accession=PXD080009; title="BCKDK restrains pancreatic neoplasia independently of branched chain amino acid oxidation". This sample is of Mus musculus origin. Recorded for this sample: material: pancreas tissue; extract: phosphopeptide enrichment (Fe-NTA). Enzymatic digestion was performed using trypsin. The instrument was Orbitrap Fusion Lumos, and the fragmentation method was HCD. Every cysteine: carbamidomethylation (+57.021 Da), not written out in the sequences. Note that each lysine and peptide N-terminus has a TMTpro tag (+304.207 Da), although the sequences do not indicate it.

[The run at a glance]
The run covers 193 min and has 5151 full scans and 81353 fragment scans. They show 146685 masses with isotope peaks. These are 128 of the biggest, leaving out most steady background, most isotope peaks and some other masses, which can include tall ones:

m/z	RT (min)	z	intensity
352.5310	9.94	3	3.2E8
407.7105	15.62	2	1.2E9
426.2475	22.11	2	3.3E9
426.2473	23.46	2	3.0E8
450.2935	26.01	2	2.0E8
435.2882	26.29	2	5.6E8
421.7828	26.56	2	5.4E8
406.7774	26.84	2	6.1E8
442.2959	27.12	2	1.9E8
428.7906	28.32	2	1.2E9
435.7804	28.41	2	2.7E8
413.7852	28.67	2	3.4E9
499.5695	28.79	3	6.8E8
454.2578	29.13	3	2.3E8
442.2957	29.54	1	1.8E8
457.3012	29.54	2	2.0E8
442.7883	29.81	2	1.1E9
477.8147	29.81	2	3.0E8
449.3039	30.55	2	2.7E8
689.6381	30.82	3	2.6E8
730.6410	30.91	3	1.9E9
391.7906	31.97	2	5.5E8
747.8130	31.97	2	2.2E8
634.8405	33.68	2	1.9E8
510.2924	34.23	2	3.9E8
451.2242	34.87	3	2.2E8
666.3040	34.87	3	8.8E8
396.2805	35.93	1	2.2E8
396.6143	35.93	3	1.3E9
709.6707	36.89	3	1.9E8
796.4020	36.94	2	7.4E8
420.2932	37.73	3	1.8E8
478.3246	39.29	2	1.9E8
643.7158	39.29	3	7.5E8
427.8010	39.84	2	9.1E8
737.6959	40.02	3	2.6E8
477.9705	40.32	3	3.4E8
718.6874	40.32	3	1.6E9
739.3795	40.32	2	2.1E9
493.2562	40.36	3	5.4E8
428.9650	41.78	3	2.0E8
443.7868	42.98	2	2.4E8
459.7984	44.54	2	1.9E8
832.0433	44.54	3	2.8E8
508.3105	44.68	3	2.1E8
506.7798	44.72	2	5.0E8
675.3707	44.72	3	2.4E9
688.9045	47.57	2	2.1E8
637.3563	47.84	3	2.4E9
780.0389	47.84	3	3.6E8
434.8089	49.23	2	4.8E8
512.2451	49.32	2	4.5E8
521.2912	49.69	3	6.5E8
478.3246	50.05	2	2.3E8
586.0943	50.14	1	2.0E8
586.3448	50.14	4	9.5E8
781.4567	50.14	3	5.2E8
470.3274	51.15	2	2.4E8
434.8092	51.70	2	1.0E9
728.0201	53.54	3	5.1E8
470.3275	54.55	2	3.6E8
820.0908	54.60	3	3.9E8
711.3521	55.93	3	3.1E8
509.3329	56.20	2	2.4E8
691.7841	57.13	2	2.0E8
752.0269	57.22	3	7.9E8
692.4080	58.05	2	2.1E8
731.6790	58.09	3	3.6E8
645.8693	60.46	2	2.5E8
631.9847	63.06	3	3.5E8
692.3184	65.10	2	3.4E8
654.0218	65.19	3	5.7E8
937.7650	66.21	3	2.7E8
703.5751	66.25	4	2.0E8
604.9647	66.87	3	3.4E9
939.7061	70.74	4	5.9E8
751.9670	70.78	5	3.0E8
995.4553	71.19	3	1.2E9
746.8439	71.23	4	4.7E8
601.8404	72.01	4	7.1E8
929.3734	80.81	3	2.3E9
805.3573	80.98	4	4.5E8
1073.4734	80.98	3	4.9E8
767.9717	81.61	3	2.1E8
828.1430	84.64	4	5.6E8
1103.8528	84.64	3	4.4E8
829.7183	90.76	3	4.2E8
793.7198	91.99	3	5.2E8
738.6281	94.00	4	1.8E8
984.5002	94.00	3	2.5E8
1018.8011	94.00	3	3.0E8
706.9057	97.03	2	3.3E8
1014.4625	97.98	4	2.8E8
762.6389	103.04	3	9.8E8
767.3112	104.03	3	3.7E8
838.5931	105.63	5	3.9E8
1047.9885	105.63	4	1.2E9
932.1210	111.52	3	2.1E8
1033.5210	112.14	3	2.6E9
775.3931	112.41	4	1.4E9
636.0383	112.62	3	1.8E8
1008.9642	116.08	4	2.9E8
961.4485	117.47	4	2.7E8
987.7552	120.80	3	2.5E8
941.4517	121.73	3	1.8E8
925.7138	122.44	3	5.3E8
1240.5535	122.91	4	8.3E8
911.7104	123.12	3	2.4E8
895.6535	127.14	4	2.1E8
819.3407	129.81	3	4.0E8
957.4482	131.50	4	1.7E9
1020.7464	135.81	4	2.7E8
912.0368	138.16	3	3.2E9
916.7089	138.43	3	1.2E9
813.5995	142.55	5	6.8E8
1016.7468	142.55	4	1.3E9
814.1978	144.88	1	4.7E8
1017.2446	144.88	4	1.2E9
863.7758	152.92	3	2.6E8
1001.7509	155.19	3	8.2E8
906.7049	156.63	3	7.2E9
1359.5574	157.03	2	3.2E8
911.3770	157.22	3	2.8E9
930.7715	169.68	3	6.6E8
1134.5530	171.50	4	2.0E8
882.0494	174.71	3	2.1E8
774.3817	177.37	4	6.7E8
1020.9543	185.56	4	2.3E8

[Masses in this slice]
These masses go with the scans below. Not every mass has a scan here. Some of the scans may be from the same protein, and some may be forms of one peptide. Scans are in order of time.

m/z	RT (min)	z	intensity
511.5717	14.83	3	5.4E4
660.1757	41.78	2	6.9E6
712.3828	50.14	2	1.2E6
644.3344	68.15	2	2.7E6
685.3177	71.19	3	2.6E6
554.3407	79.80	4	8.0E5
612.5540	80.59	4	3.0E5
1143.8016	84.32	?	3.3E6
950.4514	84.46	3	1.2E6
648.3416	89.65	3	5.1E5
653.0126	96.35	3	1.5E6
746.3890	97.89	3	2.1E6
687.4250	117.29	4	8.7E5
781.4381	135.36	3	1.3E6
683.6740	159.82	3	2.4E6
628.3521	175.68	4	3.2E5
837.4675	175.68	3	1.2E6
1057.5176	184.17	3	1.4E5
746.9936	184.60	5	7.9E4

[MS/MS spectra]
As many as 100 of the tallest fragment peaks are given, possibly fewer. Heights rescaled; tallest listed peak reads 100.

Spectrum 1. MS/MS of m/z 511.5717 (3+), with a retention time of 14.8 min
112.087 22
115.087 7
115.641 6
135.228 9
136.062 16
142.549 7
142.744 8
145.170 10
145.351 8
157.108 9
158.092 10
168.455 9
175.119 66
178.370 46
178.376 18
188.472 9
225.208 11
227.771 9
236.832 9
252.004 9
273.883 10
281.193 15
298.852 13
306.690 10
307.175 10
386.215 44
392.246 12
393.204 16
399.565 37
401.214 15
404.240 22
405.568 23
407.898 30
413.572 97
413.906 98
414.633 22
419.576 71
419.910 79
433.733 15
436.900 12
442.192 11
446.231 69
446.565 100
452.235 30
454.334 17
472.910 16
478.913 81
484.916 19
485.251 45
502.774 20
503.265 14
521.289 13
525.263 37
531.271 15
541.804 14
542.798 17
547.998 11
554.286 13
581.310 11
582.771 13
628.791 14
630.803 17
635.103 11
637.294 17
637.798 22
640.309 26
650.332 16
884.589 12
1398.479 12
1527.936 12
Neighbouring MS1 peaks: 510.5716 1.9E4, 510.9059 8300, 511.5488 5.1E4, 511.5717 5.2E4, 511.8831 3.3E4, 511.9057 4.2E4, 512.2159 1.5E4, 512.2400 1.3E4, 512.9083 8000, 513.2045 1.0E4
Interpreted peaks: 175.119 is y1, 386.215 is y3, 442.192 is y7 2+, 392.246 is b1, 521.289 is b2, 650.332 is b3, 157.108 is y1-H2O, 158.092 is y1-NH3, 393.204 is y7-H3PO4 2+, 525.263 is b7-H3PO4 2+, 478.913 is prec-H3PO4 3+, 112.087 is imm(R-NH3)
Sequence: SEESRSS(ph)PNR
Probability correct: 0.85
Next best: SEESRS(ph)SPNR, 0.10
The fragments leave the site open.

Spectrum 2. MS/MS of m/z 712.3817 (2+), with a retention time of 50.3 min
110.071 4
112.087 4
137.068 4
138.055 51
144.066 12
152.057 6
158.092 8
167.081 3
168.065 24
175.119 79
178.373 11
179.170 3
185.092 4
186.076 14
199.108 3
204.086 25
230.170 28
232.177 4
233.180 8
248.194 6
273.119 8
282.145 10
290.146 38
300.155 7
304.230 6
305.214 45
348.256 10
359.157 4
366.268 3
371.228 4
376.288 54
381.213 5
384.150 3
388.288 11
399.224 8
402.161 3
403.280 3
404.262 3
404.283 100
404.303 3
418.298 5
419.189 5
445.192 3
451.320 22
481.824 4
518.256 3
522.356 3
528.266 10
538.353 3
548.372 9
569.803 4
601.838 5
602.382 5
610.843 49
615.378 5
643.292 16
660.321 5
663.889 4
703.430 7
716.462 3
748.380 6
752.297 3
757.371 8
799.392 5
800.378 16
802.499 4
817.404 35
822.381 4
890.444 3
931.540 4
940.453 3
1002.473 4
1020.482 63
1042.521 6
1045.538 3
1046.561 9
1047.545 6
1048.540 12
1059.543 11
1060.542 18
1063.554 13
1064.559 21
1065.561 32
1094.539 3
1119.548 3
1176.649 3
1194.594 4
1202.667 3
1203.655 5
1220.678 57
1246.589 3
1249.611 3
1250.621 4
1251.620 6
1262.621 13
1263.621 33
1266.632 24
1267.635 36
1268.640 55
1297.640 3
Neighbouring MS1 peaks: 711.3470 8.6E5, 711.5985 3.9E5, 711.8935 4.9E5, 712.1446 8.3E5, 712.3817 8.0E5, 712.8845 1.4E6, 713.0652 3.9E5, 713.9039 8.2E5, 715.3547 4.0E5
Interpreted peaks: 175.119 is y1, 290.146 is y2, 419.189 is y3, 518.256 is y4, 817.404 is y7, 404.283 is b1, 602.382 is b3, 703.430 is b4, 802.499 is b5, 931.540 is b6, 1046.561 is b7, 158.092 is y1-NH3, 273.119 is y2-NH3, 402.161 is y3-NH3, 799.392 is y7-H2O, 800.378 is y7-NH3, 376.288 is a1, 138.055 is ox HexNAc fragment, 144.066 is ox HexNAc fragment, 168.065 is ox HexNAc-2H2O, 186.076 is ox HexNAc-H2O, 204.086 is ox HexNAc, 610.843 is Y0 2+, 1220.678 is Y0, 199.108 is int PT, 282.145 is int PTT-H2O, 300.155 is int PTT, 399.224 is int PTTV, 445.192 is int TVED, 528.266 is int PTTVE, 643.292 is int PTTVED, 112.087 is imm(R-NH3), 305.214 is tag ion
Sequence: VPTTVEDR with O-linked sugar of composition HexNAc1 (+203.079 Da); the site is not settled
Probability correct: 0.90

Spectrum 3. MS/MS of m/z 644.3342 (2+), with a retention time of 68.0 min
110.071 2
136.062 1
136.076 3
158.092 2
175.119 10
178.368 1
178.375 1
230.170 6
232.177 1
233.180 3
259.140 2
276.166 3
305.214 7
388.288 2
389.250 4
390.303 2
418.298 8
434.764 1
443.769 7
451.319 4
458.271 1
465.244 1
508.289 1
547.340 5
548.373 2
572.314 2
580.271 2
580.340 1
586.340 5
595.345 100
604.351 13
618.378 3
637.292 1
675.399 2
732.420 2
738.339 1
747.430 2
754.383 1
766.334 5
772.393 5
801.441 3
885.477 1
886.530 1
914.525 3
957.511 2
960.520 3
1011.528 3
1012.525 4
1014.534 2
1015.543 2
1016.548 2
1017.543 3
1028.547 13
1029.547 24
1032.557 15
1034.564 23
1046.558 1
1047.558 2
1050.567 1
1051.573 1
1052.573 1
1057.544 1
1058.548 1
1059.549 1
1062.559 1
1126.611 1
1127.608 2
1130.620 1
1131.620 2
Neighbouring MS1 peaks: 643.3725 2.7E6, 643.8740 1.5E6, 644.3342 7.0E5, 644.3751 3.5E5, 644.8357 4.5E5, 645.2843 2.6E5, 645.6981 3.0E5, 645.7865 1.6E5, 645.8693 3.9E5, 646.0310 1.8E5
Interpreted peaks: 175.119 is y1, 276.166 is y2, 389.250 is y3, 418.298 is b1, 547.340 is b2, 618.378 is b3, 675.399 is b4, 732.420 is b5, 158.092 is y1-NH3, 259.140 is y2-NH3, 458.271 is y4-H3PO4, 572.314 is y6-H3PO4, 772.393 is y8-H3PO4, 801.441 is b6-H3PO4, 914.525 is b7-H3PO4, 390.303 is a1, 595.345 is prec-H3PO4 2+, 305.214 is tag ion
Sequence: LEAGGS(ph)LTR
Probability correct: 0.99

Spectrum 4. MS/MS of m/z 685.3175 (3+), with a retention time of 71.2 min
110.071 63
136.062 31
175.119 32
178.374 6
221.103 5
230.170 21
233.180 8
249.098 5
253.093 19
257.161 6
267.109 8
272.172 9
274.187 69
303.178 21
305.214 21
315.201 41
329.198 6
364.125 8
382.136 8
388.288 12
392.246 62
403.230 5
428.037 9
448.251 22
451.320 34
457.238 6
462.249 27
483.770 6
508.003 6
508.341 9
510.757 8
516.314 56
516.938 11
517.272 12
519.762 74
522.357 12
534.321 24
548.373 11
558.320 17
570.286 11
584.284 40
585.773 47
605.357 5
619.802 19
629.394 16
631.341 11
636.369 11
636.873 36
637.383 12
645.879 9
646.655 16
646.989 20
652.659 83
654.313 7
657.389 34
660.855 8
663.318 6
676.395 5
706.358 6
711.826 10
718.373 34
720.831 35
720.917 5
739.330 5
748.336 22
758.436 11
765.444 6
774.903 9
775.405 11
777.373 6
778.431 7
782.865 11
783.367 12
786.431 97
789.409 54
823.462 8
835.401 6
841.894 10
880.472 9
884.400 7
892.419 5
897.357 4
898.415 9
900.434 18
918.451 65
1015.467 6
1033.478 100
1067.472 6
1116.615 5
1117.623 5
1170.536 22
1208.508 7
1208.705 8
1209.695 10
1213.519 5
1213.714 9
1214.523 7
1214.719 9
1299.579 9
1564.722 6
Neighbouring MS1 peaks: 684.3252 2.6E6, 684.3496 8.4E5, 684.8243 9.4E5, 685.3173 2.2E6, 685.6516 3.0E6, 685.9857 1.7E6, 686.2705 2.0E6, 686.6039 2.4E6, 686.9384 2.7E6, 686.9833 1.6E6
Interpreted peaks: 175.119 is y1, 274.187 is y2, 403.230 is y3, 516.314 is y4, 631.341 is y5, 718.373 is y6, 789.409 is y7, 918.451 is y8, 1033.478 is y9, 1170.536 is y10, 585.773 is y10 2+, 1299.579 is y11, 392.246 is b1, 884.400 is b5, 257.161 is y2-NH3, 900.434 is y8-H2O, 1015.467 is y9-H2O, 1564.722 is y14-H3PO4, 782.865 is y14-H3PO4 2+, 558.320 is b3-H3PO4, 657.389 is b4-H3PO4, 786.431 is b5-H3PO4, 462.249 is b6-H3PO4 2+, 519.762 is b7-H3PO4 2+, 584.284 is b8-H3PO4 2+, 619.802 is b9-H3PO4 2+, 663.318 is b10-H3PO4 2+, 720.831 is b11-H3PO4 2+, 777.373 is b12-H3PO4 2+, 841.894 is b13-H3PO4 2+, 652.659 is prec-H3PO4 3+, 249.098 is int EH-H2O, 253.093 is int HD, 267.109 is int EH, 364.125 is int PS(ph)V, 382.136 is int EHD, 110.071 is imm(H), 305.214 is tag ion, 783.367 is y14-H3PO4 2+ 13C
Sequence: SPS(ph)VEHDEASDLEVR
Probability correct: 0.98

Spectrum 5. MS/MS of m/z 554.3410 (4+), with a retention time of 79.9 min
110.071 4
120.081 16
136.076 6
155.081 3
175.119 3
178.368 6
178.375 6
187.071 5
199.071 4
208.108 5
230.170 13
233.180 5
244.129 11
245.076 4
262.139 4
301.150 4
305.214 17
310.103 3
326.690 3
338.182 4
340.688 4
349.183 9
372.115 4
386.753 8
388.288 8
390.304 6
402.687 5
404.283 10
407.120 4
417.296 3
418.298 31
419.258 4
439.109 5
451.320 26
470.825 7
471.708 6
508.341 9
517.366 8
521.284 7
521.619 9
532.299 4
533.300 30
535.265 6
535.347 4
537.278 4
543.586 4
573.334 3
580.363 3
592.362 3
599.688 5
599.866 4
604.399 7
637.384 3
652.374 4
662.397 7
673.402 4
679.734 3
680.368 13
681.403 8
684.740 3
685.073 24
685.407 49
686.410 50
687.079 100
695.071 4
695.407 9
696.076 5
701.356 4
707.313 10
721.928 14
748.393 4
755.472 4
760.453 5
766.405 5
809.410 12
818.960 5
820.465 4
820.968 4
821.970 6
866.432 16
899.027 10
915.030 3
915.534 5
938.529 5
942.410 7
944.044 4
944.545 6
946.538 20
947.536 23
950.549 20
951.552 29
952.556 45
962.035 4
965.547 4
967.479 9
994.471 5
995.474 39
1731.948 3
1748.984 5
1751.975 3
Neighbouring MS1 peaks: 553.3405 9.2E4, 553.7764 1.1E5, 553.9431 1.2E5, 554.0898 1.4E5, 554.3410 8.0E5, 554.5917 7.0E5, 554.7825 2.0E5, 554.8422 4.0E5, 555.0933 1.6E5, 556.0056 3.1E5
Interpreted peaks: 451.320 is y1, 470.825 is y3 2+, 535.347 is y4 2+, 599.866 is y5 2+, 673.402 is y6 2+, 721.928 is y7 2+, 899.027 is y10 2+, 599.688 is y10 3+, 418.298 is b1, 386.753 is b4 2+, 573.334 is b7 2+, 755.472 is b4-NH3, 390.304 is a1, 120.081 is imm(F), 305.214 is tag ion
Sequence: IPTRPFEEGKK
Probability correct: 0.90

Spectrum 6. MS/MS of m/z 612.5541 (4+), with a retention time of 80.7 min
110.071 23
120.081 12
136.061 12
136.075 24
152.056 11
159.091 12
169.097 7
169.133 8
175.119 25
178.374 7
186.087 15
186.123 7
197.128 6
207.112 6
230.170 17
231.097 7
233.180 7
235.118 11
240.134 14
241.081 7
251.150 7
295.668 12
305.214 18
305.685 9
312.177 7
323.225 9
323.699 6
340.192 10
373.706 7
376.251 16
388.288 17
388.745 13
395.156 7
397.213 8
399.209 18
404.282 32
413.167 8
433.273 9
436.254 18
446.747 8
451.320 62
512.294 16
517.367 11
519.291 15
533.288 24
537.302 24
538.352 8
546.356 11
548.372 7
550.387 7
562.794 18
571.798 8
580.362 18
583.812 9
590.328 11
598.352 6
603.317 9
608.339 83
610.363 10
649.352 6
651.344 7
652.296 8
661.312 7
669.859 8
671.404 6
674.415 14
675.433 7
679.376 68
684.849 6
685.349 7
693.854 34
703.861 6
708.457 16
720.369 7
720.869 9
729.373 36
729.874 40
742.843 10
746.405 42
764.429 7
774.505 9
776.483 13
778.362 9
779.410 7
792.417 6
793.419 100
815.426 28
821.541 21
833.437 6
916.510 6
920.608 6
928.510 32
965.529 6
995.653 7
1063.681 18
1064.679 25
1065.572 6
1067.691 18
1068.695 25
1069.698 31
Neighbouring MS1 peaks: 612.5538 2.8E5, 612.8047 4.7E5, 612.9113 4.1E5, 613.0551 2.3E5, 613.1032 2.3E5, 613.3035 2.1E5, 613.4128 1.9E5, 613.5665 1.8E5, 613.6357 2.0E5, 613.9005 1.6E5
Interpreted peaks: 175.119 is y1, 312.177 is y2, 399.209 is y3, 512.294 is y4, 649.352 is y5, 746.405 is y6, 373.706 is y6 2+, 661.312 is y11 2+, 742.843 is y12 2+, 778.362 is y13 2+, 436.254 is b1, 537.302 is b2, 608.339 is b3, 679.376 is b4, 793.419 is b5, 729.373 is y6-NH3, 815.426 is y7-H3PO4, 928.510 is y8-H3PO4, 1065.572 is y9-H3PO4, 533.288 is y9-H3PO4 2+, 583.812 is y10-H3PO4 2+, 693.854 is y12-H3PO4 2+, 519.291 is b2-H2O, 590.328 is b3-H2O, 186.087 is int AN, 235.118 is int PH, 251.150 is int HL, 110.071 is imm(H), 136.075 is imm(Y), 305.214 is tag ion
Sequence: MTAANVAYGTHLS(ph)PHLSHR
Probability correct: 0.99

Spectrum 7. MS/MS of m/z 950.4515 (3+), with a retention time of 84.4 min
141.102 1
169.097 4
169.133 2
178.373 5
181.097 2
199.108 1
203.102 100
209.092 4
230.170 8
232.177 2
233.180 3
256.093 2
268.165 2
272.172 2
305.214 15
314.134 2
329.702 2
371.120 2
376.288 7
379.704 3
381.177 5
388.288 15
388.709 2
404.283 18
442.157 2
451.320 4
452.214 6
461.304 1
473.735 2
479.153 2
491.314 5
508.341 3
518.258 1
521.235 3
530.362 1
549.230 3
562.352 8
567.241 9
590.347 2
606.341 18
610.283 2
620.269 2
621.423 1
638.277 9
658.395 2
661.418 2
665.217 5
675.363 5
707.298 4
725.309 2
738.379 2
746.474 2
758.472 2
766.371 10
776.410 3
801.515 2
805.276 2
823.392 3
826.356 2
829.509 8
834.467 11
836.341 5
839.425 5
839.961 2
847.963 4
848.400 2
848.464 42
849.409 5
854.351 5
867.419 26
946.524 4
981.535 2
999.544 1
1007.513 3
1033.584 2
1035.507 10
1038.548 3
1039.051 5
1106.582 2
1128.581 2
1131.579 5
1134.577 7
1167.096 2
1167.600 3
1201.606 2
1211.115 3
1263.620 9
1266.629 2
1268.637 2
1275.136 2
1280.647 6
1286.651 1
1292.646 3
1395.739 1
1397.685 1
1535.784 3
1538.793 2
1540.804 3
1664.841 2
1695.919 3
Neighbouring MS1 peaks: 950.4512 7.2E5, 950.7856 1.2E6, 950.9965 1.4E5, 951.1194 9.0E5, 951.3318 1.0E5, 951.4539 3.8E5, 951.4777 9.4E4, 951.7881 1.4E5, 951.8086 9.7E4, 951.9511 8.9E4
Interpreted peaks: 203.102 is y2, 404.283 is b1, 491.314 is b2, 606.341 is b3, 766.371 is b4, 867.419 is b5, 1035.507 is b7, 1134.577 is b8, 1263.620 is b9, 1695.919 is b10, 848.464 is b10 2+, 946.524 is b12 2+, 314.134 is y3-H2O, 849.409 is b5-H2O, 1038.548 is b14-H3PO4 2+, 1131.579 is b16-H3PO4 2+, 1167.096 is b17-H3PO4 2+, 1275.136 is b19-H3PO4 2+, 376.288 is a1, 738.379 is a4, 839.425 is a5, 1007.513 is a7, 1106.582 is a8, 141.102 is int PA-CO, 169.097 is int PA, 181.097 is int TP-H2O, 199.108 is int TP, 268.165 is int PAV, 479.153 is int PVS(ph)D, 530.362 is int KP, 562.352 is int EK, 661.418 is int VEK, 665.217 is int PVS(ph)DAD, 758.472 is int VEKP, 829.509 is int PAVEK, 305.214 is tag ion, 1039.051 is b14-H3PO4 2+ 13C, 1167.600 is b17-H3PO4 2+ 13C
Sequence: VSDCTPAVEKPVS(ph)DADASEPS
Probability correct: 0.98

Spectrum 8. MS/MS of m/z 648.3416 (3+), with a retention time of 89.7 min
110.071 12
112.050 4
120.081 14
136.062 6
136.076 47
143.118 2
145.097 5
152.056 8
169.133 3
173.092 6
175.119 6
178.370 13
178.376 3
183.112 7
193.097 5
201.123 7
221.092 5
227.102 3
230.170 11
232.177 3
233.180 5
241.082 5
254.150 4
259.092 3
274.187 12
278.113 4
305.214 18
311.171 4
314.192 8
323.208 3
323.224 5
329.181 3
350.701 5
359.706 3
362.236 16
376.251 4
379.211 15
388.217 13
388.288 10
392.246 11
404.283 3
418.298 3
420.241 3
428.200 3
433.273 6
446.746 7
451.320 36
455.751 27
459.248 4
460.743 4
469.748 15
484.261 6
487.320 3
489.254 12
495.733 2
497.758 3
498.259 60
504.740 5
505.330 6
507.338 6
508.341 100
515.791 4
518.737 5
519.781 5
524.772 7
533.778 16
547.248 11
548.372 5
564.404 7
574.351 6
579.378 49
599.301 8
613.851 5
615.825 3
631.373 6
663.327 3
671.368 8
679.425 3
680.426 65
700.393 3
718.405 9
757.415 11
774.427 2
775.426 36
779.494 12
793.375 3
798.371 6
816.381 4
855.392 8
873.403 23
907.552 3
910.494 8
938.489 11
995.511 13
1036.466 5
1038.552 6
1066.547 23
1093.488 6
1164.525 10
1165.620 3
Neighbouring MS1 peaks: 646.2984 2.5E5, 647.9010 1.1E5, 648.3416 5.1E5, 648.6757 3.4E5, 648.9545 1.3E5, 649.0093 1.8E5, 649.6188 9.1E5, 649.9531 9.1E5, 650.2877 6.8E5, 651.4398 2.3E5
Interpreted peaks: 451.320 is y1, 508.341 is y2, 579.378 is y3, 680.426 is y4, 779.494 is y5, 907.552 is y7, 392.246 is b1, 505.330 is b2, 816.381 is b5, 873.403 is b6, 1036.466 is b7, 1093.488 is b8, 1164.525 is b9, 487.320 is b2-H2O, 574.351 is b3-H3PO4, 631.373 is b4-H3PO4, 718.405 is b5-H3PO4, 798.371 is b5-H2O, 775.426 is b6-H3PO4, 855.392 is b6-H2O, 938.489 is b7-H3PO4, 995.511 is b8-H3PO4, 1066.547 is b9-H3PO4, 1165.620 is b10-H3PO4, 145.097 is int TA-CO, 173.092 is int TA, 183.112 is int VT-H2O, 193.097 is int GY-CO, 201.123 is int VT, 221.092 is int GY, 278.113 is int GYG, 329.181 is int GAVT, 136.076 is imm(Y), 305.214 is tag ion
Sequence: SLS(ph)GSGYGAVTAGK
Probability correct: 0.98

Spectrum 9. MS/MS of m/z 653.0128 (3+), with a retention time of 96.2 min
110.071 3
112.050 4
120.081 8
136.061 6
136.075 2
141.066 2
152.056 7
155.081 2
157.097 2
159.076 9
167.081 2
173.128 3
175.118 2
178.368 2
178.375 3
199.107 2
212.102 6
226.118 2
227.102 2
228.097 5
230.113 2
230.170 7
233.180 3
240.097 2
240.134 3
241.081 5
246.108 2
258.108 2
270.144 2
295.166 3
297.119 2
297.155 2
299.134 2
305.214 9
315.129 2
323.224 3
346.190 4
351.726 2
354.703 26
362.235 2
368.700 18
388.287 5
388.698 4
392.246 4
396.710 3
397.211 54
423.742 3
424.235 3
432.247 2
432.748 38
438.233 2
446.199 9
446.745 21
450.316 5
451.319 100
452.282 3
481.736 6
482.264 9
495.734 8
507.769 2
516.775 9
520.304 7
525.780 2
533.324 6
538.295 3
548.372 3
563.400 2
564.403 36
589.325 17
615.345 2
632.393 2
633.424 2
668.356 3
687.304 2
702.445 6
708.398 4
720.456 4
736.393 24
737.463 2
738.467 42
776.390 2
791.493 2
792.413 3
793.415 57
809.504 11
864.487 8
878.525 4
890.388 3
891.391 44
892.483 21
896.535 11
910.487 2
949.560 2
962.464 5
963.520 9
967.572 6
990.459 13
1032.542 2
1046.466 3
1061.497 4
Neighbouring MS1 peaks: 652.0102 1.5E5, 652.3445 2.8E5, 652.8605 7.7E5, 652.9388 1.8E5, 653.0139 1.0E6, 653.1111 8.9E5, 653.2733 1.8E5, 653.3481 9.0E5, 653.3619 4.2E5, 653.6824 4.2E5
Interpreted peaks: 451.319 is y1, 564.403 is y2, 738.467 is y4, 809.504 is y5, 896.535 is y6, 967.572 is y7, 392.246 is b1, 520.304 is b2, 687.304 is b3, 891.391 is b5, 990.459 is b6, 1061.497 is b7, 633.424 is y3-H2O, 720.456 is y4-H2O, 791.493 is y5-H2O, 878.525 is y6-H2O, 949.560 is y7-H2O, 589.325 is b3-H3PO4, 736.393 is b4-H3PO4, 793.415 is b5-H3PO4, 892.483 is b6-H3PO4, 963.520 is b7-H3PO4, 962.464 is a6, 141.066 is int AS-H2O, 157.097 is int GV, 159.076 is int AS, 212.102 is int ASA-H2O, 228.097 is int SAS-H2O, 230.113 is int ASA, 246.108 is int SAS, 120.081 is imm(F), 305.214 is tag ion
Sequence: SQS(ph)FGVASASSIK
Probability correct: 0.99

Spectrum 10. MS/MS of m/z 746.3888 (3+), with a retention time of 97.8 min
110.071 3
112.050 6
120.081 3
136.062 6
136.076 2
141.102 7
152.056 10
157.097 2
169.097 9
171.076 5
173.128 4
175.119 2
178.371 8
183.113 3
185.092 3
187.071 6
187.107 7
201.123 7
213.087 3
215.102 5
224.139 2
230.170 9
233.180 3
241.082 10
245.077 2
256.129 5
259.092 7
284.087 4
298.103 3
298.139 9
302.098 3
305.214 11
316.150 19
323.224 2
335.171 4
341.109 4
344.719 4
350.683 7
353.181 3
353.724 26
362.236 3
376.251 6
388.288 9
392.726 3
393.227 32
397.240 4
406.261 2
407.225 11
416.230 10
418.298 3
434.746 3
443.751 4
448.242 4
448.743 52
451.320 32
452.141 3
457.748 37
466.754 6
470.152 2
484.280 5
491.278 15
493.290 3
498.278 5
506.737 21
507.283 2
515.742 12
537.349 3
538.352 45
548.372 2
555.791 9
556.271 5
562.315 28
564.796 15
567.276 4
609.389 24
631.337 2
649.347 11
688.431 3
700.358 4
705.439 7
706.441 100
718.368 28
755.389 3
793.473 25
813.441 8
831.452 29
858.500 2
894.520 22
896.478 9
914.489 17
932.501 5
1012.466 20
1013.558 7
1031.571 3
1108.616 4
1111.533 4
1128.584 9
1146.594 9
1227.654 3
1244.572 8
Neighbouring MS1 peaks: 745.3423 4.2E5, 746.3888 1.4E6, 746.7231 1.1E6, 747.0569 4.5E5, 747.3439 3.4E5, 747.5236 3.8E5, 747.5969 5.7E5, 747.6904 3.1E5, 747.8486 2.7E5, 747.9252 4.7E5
Interpreted peaks: 451.320 is y1, 538.352 is y2, 609.389 is y3, 706.441 is y4, 353.724 is y4 2+, 793.473 is y5, 397.240 is y5 2+, 894.520 is y6, 1108.616 is y8, 376.251 is b1, 491.278 is b2, 562.315 is b3, 649.347 is b4, 1244.572 is b9, 688.431 is y4-H2O, 344.719 is y4-H2O 2+, 631.337 is b4-H2O, 718.368 is b5-H3PO4, 831.452 is b6-H3PO4, 932.501 is b7-H3PO4, 1012.466 is b7-H2O, 1031.571 is b8-H3PO4, 1111.533 is b8-H2O, 1146.594 is b9-H3PO4, 141.102 is int PA-CO, 157.097 is int SP-CO, 169.097 is int PA, 173.128 is int TV-CO, 183.113 is int TV-H2O, 185.092 is int SP, 187.071 is int DA, 187.107 is int VD-CO, 201.123 is int TV, 215.102 is int VD, 256.129 is int SPA, 298.139 is int TVD-H2O, 316.150 is int TVD, 305.214 is tag ion
Sequence: ADASS(ph)LTVDVTSPASK
Probability correct: 0.95

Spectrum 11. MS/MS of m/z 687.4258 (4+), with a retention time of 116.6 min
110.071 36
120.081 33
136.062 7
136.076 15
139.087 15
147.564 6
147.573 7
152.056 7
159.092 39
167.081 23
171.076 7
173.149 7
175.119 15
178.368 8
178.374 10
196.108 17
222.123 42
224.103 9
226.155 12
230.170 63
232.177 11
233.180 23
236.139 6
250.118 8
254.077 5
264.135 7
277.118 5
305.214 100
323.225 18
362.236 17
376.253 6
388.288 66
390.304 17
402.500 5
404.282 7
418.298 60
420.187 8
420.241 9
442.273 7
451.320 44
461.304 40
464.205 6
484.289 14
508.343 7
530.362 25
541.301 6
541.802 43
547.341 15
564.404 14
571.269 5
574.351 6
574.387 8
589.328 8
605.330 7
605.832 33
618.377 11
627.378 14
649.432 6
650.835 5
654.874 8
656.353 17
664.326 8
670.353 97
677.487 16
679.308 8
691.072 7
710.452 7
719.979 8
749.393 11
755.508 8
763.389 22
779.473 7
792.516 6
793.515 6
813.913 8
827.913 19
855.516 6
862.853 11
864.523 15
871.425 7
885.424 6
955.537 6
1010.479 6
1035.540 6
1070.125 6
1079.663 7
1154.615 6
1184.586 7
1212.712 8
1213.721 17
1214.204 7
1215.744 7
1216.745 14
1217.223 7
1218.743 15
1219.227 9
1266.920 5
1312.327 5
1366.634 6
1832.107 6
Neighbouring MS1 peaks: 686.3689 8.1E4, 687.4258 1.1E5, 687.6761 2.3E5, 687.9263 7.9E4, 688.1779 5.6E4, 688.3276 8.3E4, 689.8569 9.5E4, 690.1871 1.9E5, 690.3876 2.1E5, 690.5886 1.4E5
Interpreted peaks: 451.320 is y1, 564.404 is y2, 677.487 is y3, 792.516 is y4, 719.979 is y7 2+, 418.298 is b1, 1079.663 is b4, 654.874 is b6 2+, 390.304 is a1, 305.214 is tag ion
Sequence: LNKDNDTLKDLLK
Probability correct: 0.90

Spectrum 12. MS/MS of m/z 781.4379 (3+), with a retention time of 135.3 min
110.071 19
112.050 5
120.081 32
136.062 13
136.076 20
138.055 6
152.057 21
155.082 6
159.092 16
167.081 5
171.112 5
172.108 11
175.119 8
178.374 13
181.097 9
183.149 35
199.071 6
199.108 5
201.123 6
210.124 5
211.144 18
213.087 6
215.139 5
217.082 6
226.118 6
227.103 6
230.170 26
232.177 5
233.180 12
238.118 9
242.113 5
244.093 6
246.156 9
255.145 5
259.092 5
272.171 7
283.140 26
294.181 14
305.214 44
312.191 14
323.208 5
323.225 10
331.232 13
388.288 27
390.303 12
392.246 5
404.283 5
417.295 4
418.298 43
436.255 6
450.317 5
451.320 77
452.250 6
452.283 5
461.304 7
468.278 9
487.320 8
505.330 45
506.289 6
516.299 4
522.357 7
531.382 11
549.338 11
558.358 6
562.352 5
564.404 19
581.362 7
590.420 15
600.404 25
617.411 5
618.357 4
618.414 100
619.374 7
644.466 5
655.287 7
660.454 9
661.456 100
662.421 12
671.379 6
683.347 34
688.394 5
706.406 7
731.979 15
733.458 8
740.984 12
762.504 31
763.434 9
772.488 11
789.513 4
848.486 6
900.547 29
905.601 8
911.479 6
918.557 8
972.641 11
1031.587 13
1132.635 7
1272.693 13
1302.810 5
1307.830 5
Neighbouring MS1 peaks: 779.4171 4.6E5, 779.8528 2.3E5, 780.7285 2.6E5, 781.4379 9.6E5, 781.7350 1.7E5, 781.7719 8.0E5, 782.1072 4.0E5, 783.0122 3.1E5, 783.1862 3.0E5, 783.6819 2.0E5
Interpreted peaks: 451.320 is y1, 564.404 is y2, 661.456 is y3, 331.232 is y3 2+, 762.504 is y4, 972.641 is y6, 418.298 is b1, 505.330 is b2, 618.414 is b3, 772.488 is b5, 900.547 is b6, 1031.587 is b7, 1132.635 is b8, 487.320 is b2-H2O, 600.404 is b3-H2O, 1272.693 is b10-H3PO4, 390.303 is a1, 590.420 is a3, 155.082 is int PG, 171.112 is int TP-CO, 181.097 is int TP-H2O, 183.149 is int LP-CO, 199.108 is int TP, 201.123 is int SL, 211.144 is int LP, 215.139 is int IT, 283.140 is int PGQ, 294.181 is int PIT-H2O, 312.191 is int PIT, 305.214 is tag ion
Sequence: ISLPGQMTGT(ph)PITPLK
Probability correct: 0.95

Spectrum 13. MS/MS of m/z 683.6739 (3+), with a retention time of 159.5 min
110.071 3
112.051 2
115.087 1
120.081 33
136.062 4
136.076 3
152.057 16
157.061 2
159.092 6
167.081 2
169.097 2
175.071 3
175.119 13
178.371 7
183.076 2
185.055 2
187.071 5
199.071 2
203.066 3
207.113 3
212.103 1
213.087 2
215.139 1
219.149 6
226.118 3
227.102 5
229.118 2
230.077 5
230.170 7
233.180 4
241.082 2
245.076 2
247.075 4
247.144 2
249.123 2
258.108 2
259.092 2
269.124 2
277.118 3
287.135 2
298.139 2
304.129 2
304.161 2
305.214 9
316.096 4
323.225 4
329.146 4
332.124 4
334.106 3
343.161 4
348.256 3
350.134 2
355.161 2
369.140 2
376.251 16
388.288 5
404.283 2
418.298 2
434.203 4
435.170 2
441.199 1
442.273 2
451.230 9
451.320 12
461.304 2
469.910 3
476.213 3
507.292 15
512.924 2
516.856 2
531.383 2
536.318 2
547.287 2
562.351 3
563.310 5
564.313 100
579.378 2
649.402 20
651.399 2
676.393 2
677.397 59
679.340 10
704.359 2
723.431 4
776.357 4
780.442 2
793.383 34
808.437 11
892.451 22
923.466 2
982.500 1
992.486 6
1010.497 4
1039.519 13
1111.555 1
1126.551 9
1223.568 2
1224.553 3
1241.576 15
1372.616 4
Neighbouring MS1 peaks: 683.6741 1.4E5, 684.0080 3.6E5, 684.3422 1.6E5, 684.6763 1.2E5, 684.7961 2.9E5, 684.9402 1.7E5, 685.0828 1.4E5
Interpreted peaks: no assignments
Sequence: no confident match

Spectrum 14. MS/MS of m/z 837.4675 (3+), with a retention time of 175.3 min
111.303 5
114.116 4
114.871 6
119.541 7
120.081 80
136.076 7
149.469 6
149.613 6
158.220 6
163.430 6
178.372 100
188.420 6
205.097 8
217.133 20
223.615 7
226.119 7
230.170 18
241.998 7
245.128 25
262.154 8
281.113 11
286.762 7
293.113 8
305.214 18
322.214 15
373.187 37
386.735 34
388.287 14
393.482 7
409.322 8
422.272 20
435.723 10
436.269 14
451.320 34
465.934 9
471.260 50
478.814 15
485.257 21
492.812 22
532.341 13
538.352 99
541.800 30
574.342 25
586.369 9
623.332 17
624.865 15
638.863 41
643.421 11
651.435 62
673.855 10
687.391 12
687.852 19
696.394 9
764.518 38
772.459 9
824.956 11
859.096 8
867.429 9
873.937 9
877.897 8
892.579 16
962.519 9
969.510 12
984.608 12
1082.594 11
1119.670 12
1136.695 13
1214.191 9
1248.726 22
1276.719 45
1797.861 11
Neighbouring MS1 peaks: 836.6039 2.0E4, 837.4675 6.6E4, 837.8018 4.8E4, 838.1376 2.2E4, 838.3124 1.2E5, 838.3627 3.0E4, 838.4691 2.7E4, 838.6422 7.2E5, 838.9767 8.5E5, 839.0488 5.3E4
Interpreted peaks: 451.320 is y1, 538.352 is y2, 651.435 is y3, 764.518 is y4, 892.579 is y5, 1136.695 is y7, 435.723 is b4 2+, 969.510 is b5, 485.257 is b5 2+, 1082.594 is b6, 541.800 is b6 2+, 623.332 is b7 2+, 687.852 is b8 2+, 873.937 is b11 2+, 1119.670 is y7-NH3, 1248.726 is y8-NH3, 624.865 is y8-NH3 2+, 643.421 is b3-H3PO4, 322.214 is b3-H3PO4 2+, 772.459 is b4-H3PO4, 386.735 is b4-H3PO4 2+, 436.269 is b5-H3PO4 2+, 984.608 is b6-H3PO4, 492.812 is b6-H3PO4 2+, 574.342 is b7-H3PO4 2+, 1276.719 is b8-H3PO4, 638.863 is b8-H3PO4 2+, 687.391 is b9-H3PO4 2+, 824.956 is b11-H3PO4 2+, 217.133 is int PF-CO, 245.128 is int PF, 293.113 is int YE, 373.187 is int PFQ, 120.081 is imm(F), 136.076 is imm(Y), 305.214 is tag ion
Sequence: RLS(ph)EVIYEPFQLLSK
Probability correct: 0.99

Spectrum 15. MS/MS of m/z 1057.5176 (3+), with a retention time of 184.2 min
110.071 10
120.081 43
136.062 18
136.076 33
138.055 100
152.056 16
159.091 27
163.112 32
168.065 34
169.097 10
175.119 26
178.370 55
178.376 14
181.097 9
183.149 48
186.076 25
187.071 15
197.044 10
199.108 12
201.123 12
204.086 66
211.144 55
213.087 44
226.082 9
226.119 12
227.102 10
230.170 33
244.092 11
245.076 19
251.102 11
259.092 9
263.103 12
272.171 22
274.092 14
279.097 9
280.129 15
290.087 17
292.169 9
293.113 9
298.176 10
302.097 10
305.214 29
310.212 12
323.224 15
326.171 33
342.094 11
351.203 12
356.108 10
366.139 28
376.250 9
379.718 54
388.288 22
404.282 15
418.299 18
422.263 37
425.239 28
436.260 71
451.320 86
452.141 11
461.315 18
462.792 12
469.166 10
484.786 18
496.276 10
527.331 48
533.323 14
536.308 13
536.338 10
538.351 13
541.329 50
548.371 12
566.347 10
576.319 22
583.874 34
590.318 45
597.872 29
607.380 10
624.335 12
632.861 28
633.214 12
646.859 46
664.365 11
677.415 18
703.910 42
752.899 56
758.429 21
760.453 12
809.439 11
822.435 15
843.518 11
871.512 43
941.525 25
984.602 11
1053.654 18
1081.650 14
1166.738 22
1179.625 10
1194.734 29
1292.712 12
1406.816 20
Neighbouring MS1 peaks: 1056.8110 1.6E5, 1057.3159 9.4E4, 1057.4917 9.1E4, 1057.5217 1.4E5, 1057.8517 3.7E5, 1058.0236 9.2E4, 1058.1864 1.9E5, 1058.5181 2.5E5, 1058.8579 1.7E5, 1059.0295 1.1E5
Interpreted peaks: 280.129 is y2, 461.315 is b1, 1179.625 is b7, 590.318 is b7 2+, 1292.712 is b8, 646.859 is b8 2+, 752.899 is b10 2+, 809.439 is b11 2+, 263.103 is y2-NH3, 758.429 is b4-H3PO4, 379.718 is b4-H3PO4 2+, 871.512 is b5-H3PO4, 436.260 is b5-H3PO4 2+, 484.786 is b6-H3PO4 2+, 1081.650 is b7-H3PO4, 541.329 is b7-H3PO4 2+, 1194.734 is b8-H3PO4, 597.872 is b8-H3PO4 2+, 1406.816 is b10-H3PO4, 703.910 is b10-H3PO4 2+, 760.453 is b11-H3PO4 2+, 226.082 is int GGE-H2O, 244.092 is int GGE, 302.097 is int GED, 310.212 is int PIV, 326.171 is int IPD, 425.239 is int PIVD, 496.276 is int PIVDA, 536.308 is int PIIPD, 624.335 is int PIVDAQ, 120.081 is imm(F), 136.076 is imm(Y), 305.214 is tag ion
Sequence: RPMS(ph)IPIIPDIPIVDAQGGEDYENF
Probability correct: 0.90

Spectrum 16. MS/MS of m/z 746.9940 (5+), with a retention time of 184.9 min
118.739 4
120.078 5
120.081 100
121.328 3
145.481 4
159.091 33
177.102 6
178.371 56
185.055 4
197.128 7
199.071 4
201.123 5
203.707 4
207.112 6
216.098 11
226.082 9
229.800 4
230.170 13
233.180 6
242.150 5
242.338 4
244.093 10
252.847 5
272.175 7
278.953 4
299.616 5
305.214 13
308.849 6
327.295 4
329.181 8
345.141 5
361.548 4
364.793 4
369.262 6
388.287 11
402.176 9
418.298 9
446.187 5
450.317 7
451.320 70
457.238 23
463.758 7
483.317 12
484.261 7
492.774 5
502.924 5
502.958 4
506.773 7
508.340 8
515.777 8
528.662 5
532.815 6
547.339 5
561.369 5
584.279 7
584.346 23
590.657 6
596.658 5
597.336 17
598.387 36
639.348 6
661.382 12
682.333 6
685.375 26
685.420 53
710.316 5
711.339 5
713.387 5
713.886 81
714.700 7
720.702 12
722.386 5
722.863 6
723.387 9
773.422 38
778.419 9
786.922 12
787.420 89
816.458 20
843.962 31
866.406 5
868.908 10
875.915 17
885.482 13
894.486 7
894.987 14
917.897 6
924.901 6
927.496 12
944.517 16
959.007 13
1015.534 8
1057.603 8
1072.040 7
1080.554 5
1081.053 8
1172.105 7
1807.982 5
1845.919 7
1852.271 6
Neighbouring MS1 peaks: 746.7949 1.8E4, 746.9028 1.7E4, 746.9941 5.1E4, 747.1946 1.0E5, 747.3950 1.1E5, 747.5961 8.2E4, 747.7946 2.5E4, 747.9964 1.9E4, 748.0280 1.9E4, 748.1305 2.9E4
Interpreted peaks: 451.320 is y1, 598.387 is y2, 685.420 is y3, 816.458 is y4, 944.517 is y5, 1057.603 is y6, 369.262 is b1 2+, 483.317 is b3 2+, 584.346 is b5 2+, 685.375 is b7 2+, 713.886 is b8 2+, 787.420 is b9 2+, 843.962 is b10 2+, 894.486 is b11 2+, 959.007 is b12 2+, 1080.554 is b14 2+, 927.496 is y5-NH3, 463.758 is y5-H2O 2+, 778.419 is b9-H2O 2+, 885.482 is b11-H2O 2+, 1072.040 is b14-NH3 2+, 1172.105 is b16-NH3 2+, 201.123 is int LS, 216.098 is int SQ, 226.082 is int EN-H2O, 242.150 is int IQ, 244.093 is int EN, 329.181 is int LSQ, 345.141 is int TEN, 402.176 is int SQW, 120.081 is imm(F), 159.091 is imm(W), 305.214 is tag ion, 894.987 is b11 2+ 13C, 1081.053 is b14 2+ 13C
Sequence: KIDSDSDGFLTENELSQWIQMSFK
Probability correct: 0.99

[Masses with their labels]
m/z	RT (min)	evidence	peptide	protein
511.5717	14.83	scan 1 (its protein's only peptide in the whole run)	SEESRSS(ph)PNR (site uncertain)	Mcm4 (rests on one peptide)
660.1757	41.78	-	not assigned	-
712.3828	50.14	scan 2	VPTTVEDR + O-linked sugar of composition HexNAc1 (+203.079 Da) (site open)	Gorasp2
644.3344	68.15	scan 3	LEAGGS(ph)LTR	Itgb4
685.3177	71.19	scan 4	SPS(ph)VEHDEASDLEVR	Smtnl2
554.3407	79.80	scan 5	IPTRPFEEGKK	Gorasp2
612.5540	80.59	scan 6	MTAANVAYGTHLS(ph)PHLSHR	Itgb4
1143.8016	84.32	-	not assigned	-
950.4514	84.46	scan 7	VSDCTPAVEKPVS(ph)DADASEPS	Gorasp2
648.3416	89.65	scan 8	SLS(ph)GSGYGAVTAGK	Smtnl2
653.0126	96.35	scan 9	SQS(ph)FGVASASSIK	Smtnl2
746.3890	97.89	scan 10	ADASS(ph)LTVDVTSPASK	Gorasp2
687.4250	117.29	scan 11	LNKDNDTLKDLLK	Gorasp2
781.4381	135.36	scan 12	ISLPGQMTGT(ph)PITPLK	Gorasp2
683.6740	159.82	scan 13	not assigned	-
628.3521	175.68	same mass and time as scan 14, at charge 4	RLS(ph)EVIYEPFQLLSK	Tex2
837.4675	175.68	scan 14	RLS(ph)EVIYEPFQLLSK	Tex2
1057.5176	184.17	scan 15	RPMS(ph)IPIIPDIPIVDAQGGEDYENF	Itgb4
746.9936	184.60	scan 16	KIDSDSDGFLTENELSQWIQMSFK	Rcn2

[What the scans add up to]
- Scans 2, 5, 7, 10, 11 and 12: 6 peptides of Golgi reassembly-stacking protein 2 (Gorasp2, Q99JX3). These scans cover residues 48-60, 202-228 and 407-451 of its 451 residues.
- Scans 3, 6 and 15: 3 peptides of Integrin beta-4 (Itgb4, A2A863). These scans cover residues 1324-1348, 1458-1476 and 1782-1790 of its 1818 residues.
- Scans 4, 8 and 9: 3 peptides of Smoothelin-like protein 2 (Smtnl2, Q8CI12). These scans cover residues 129-143, 248-261 and 337-349 of its 456 residues.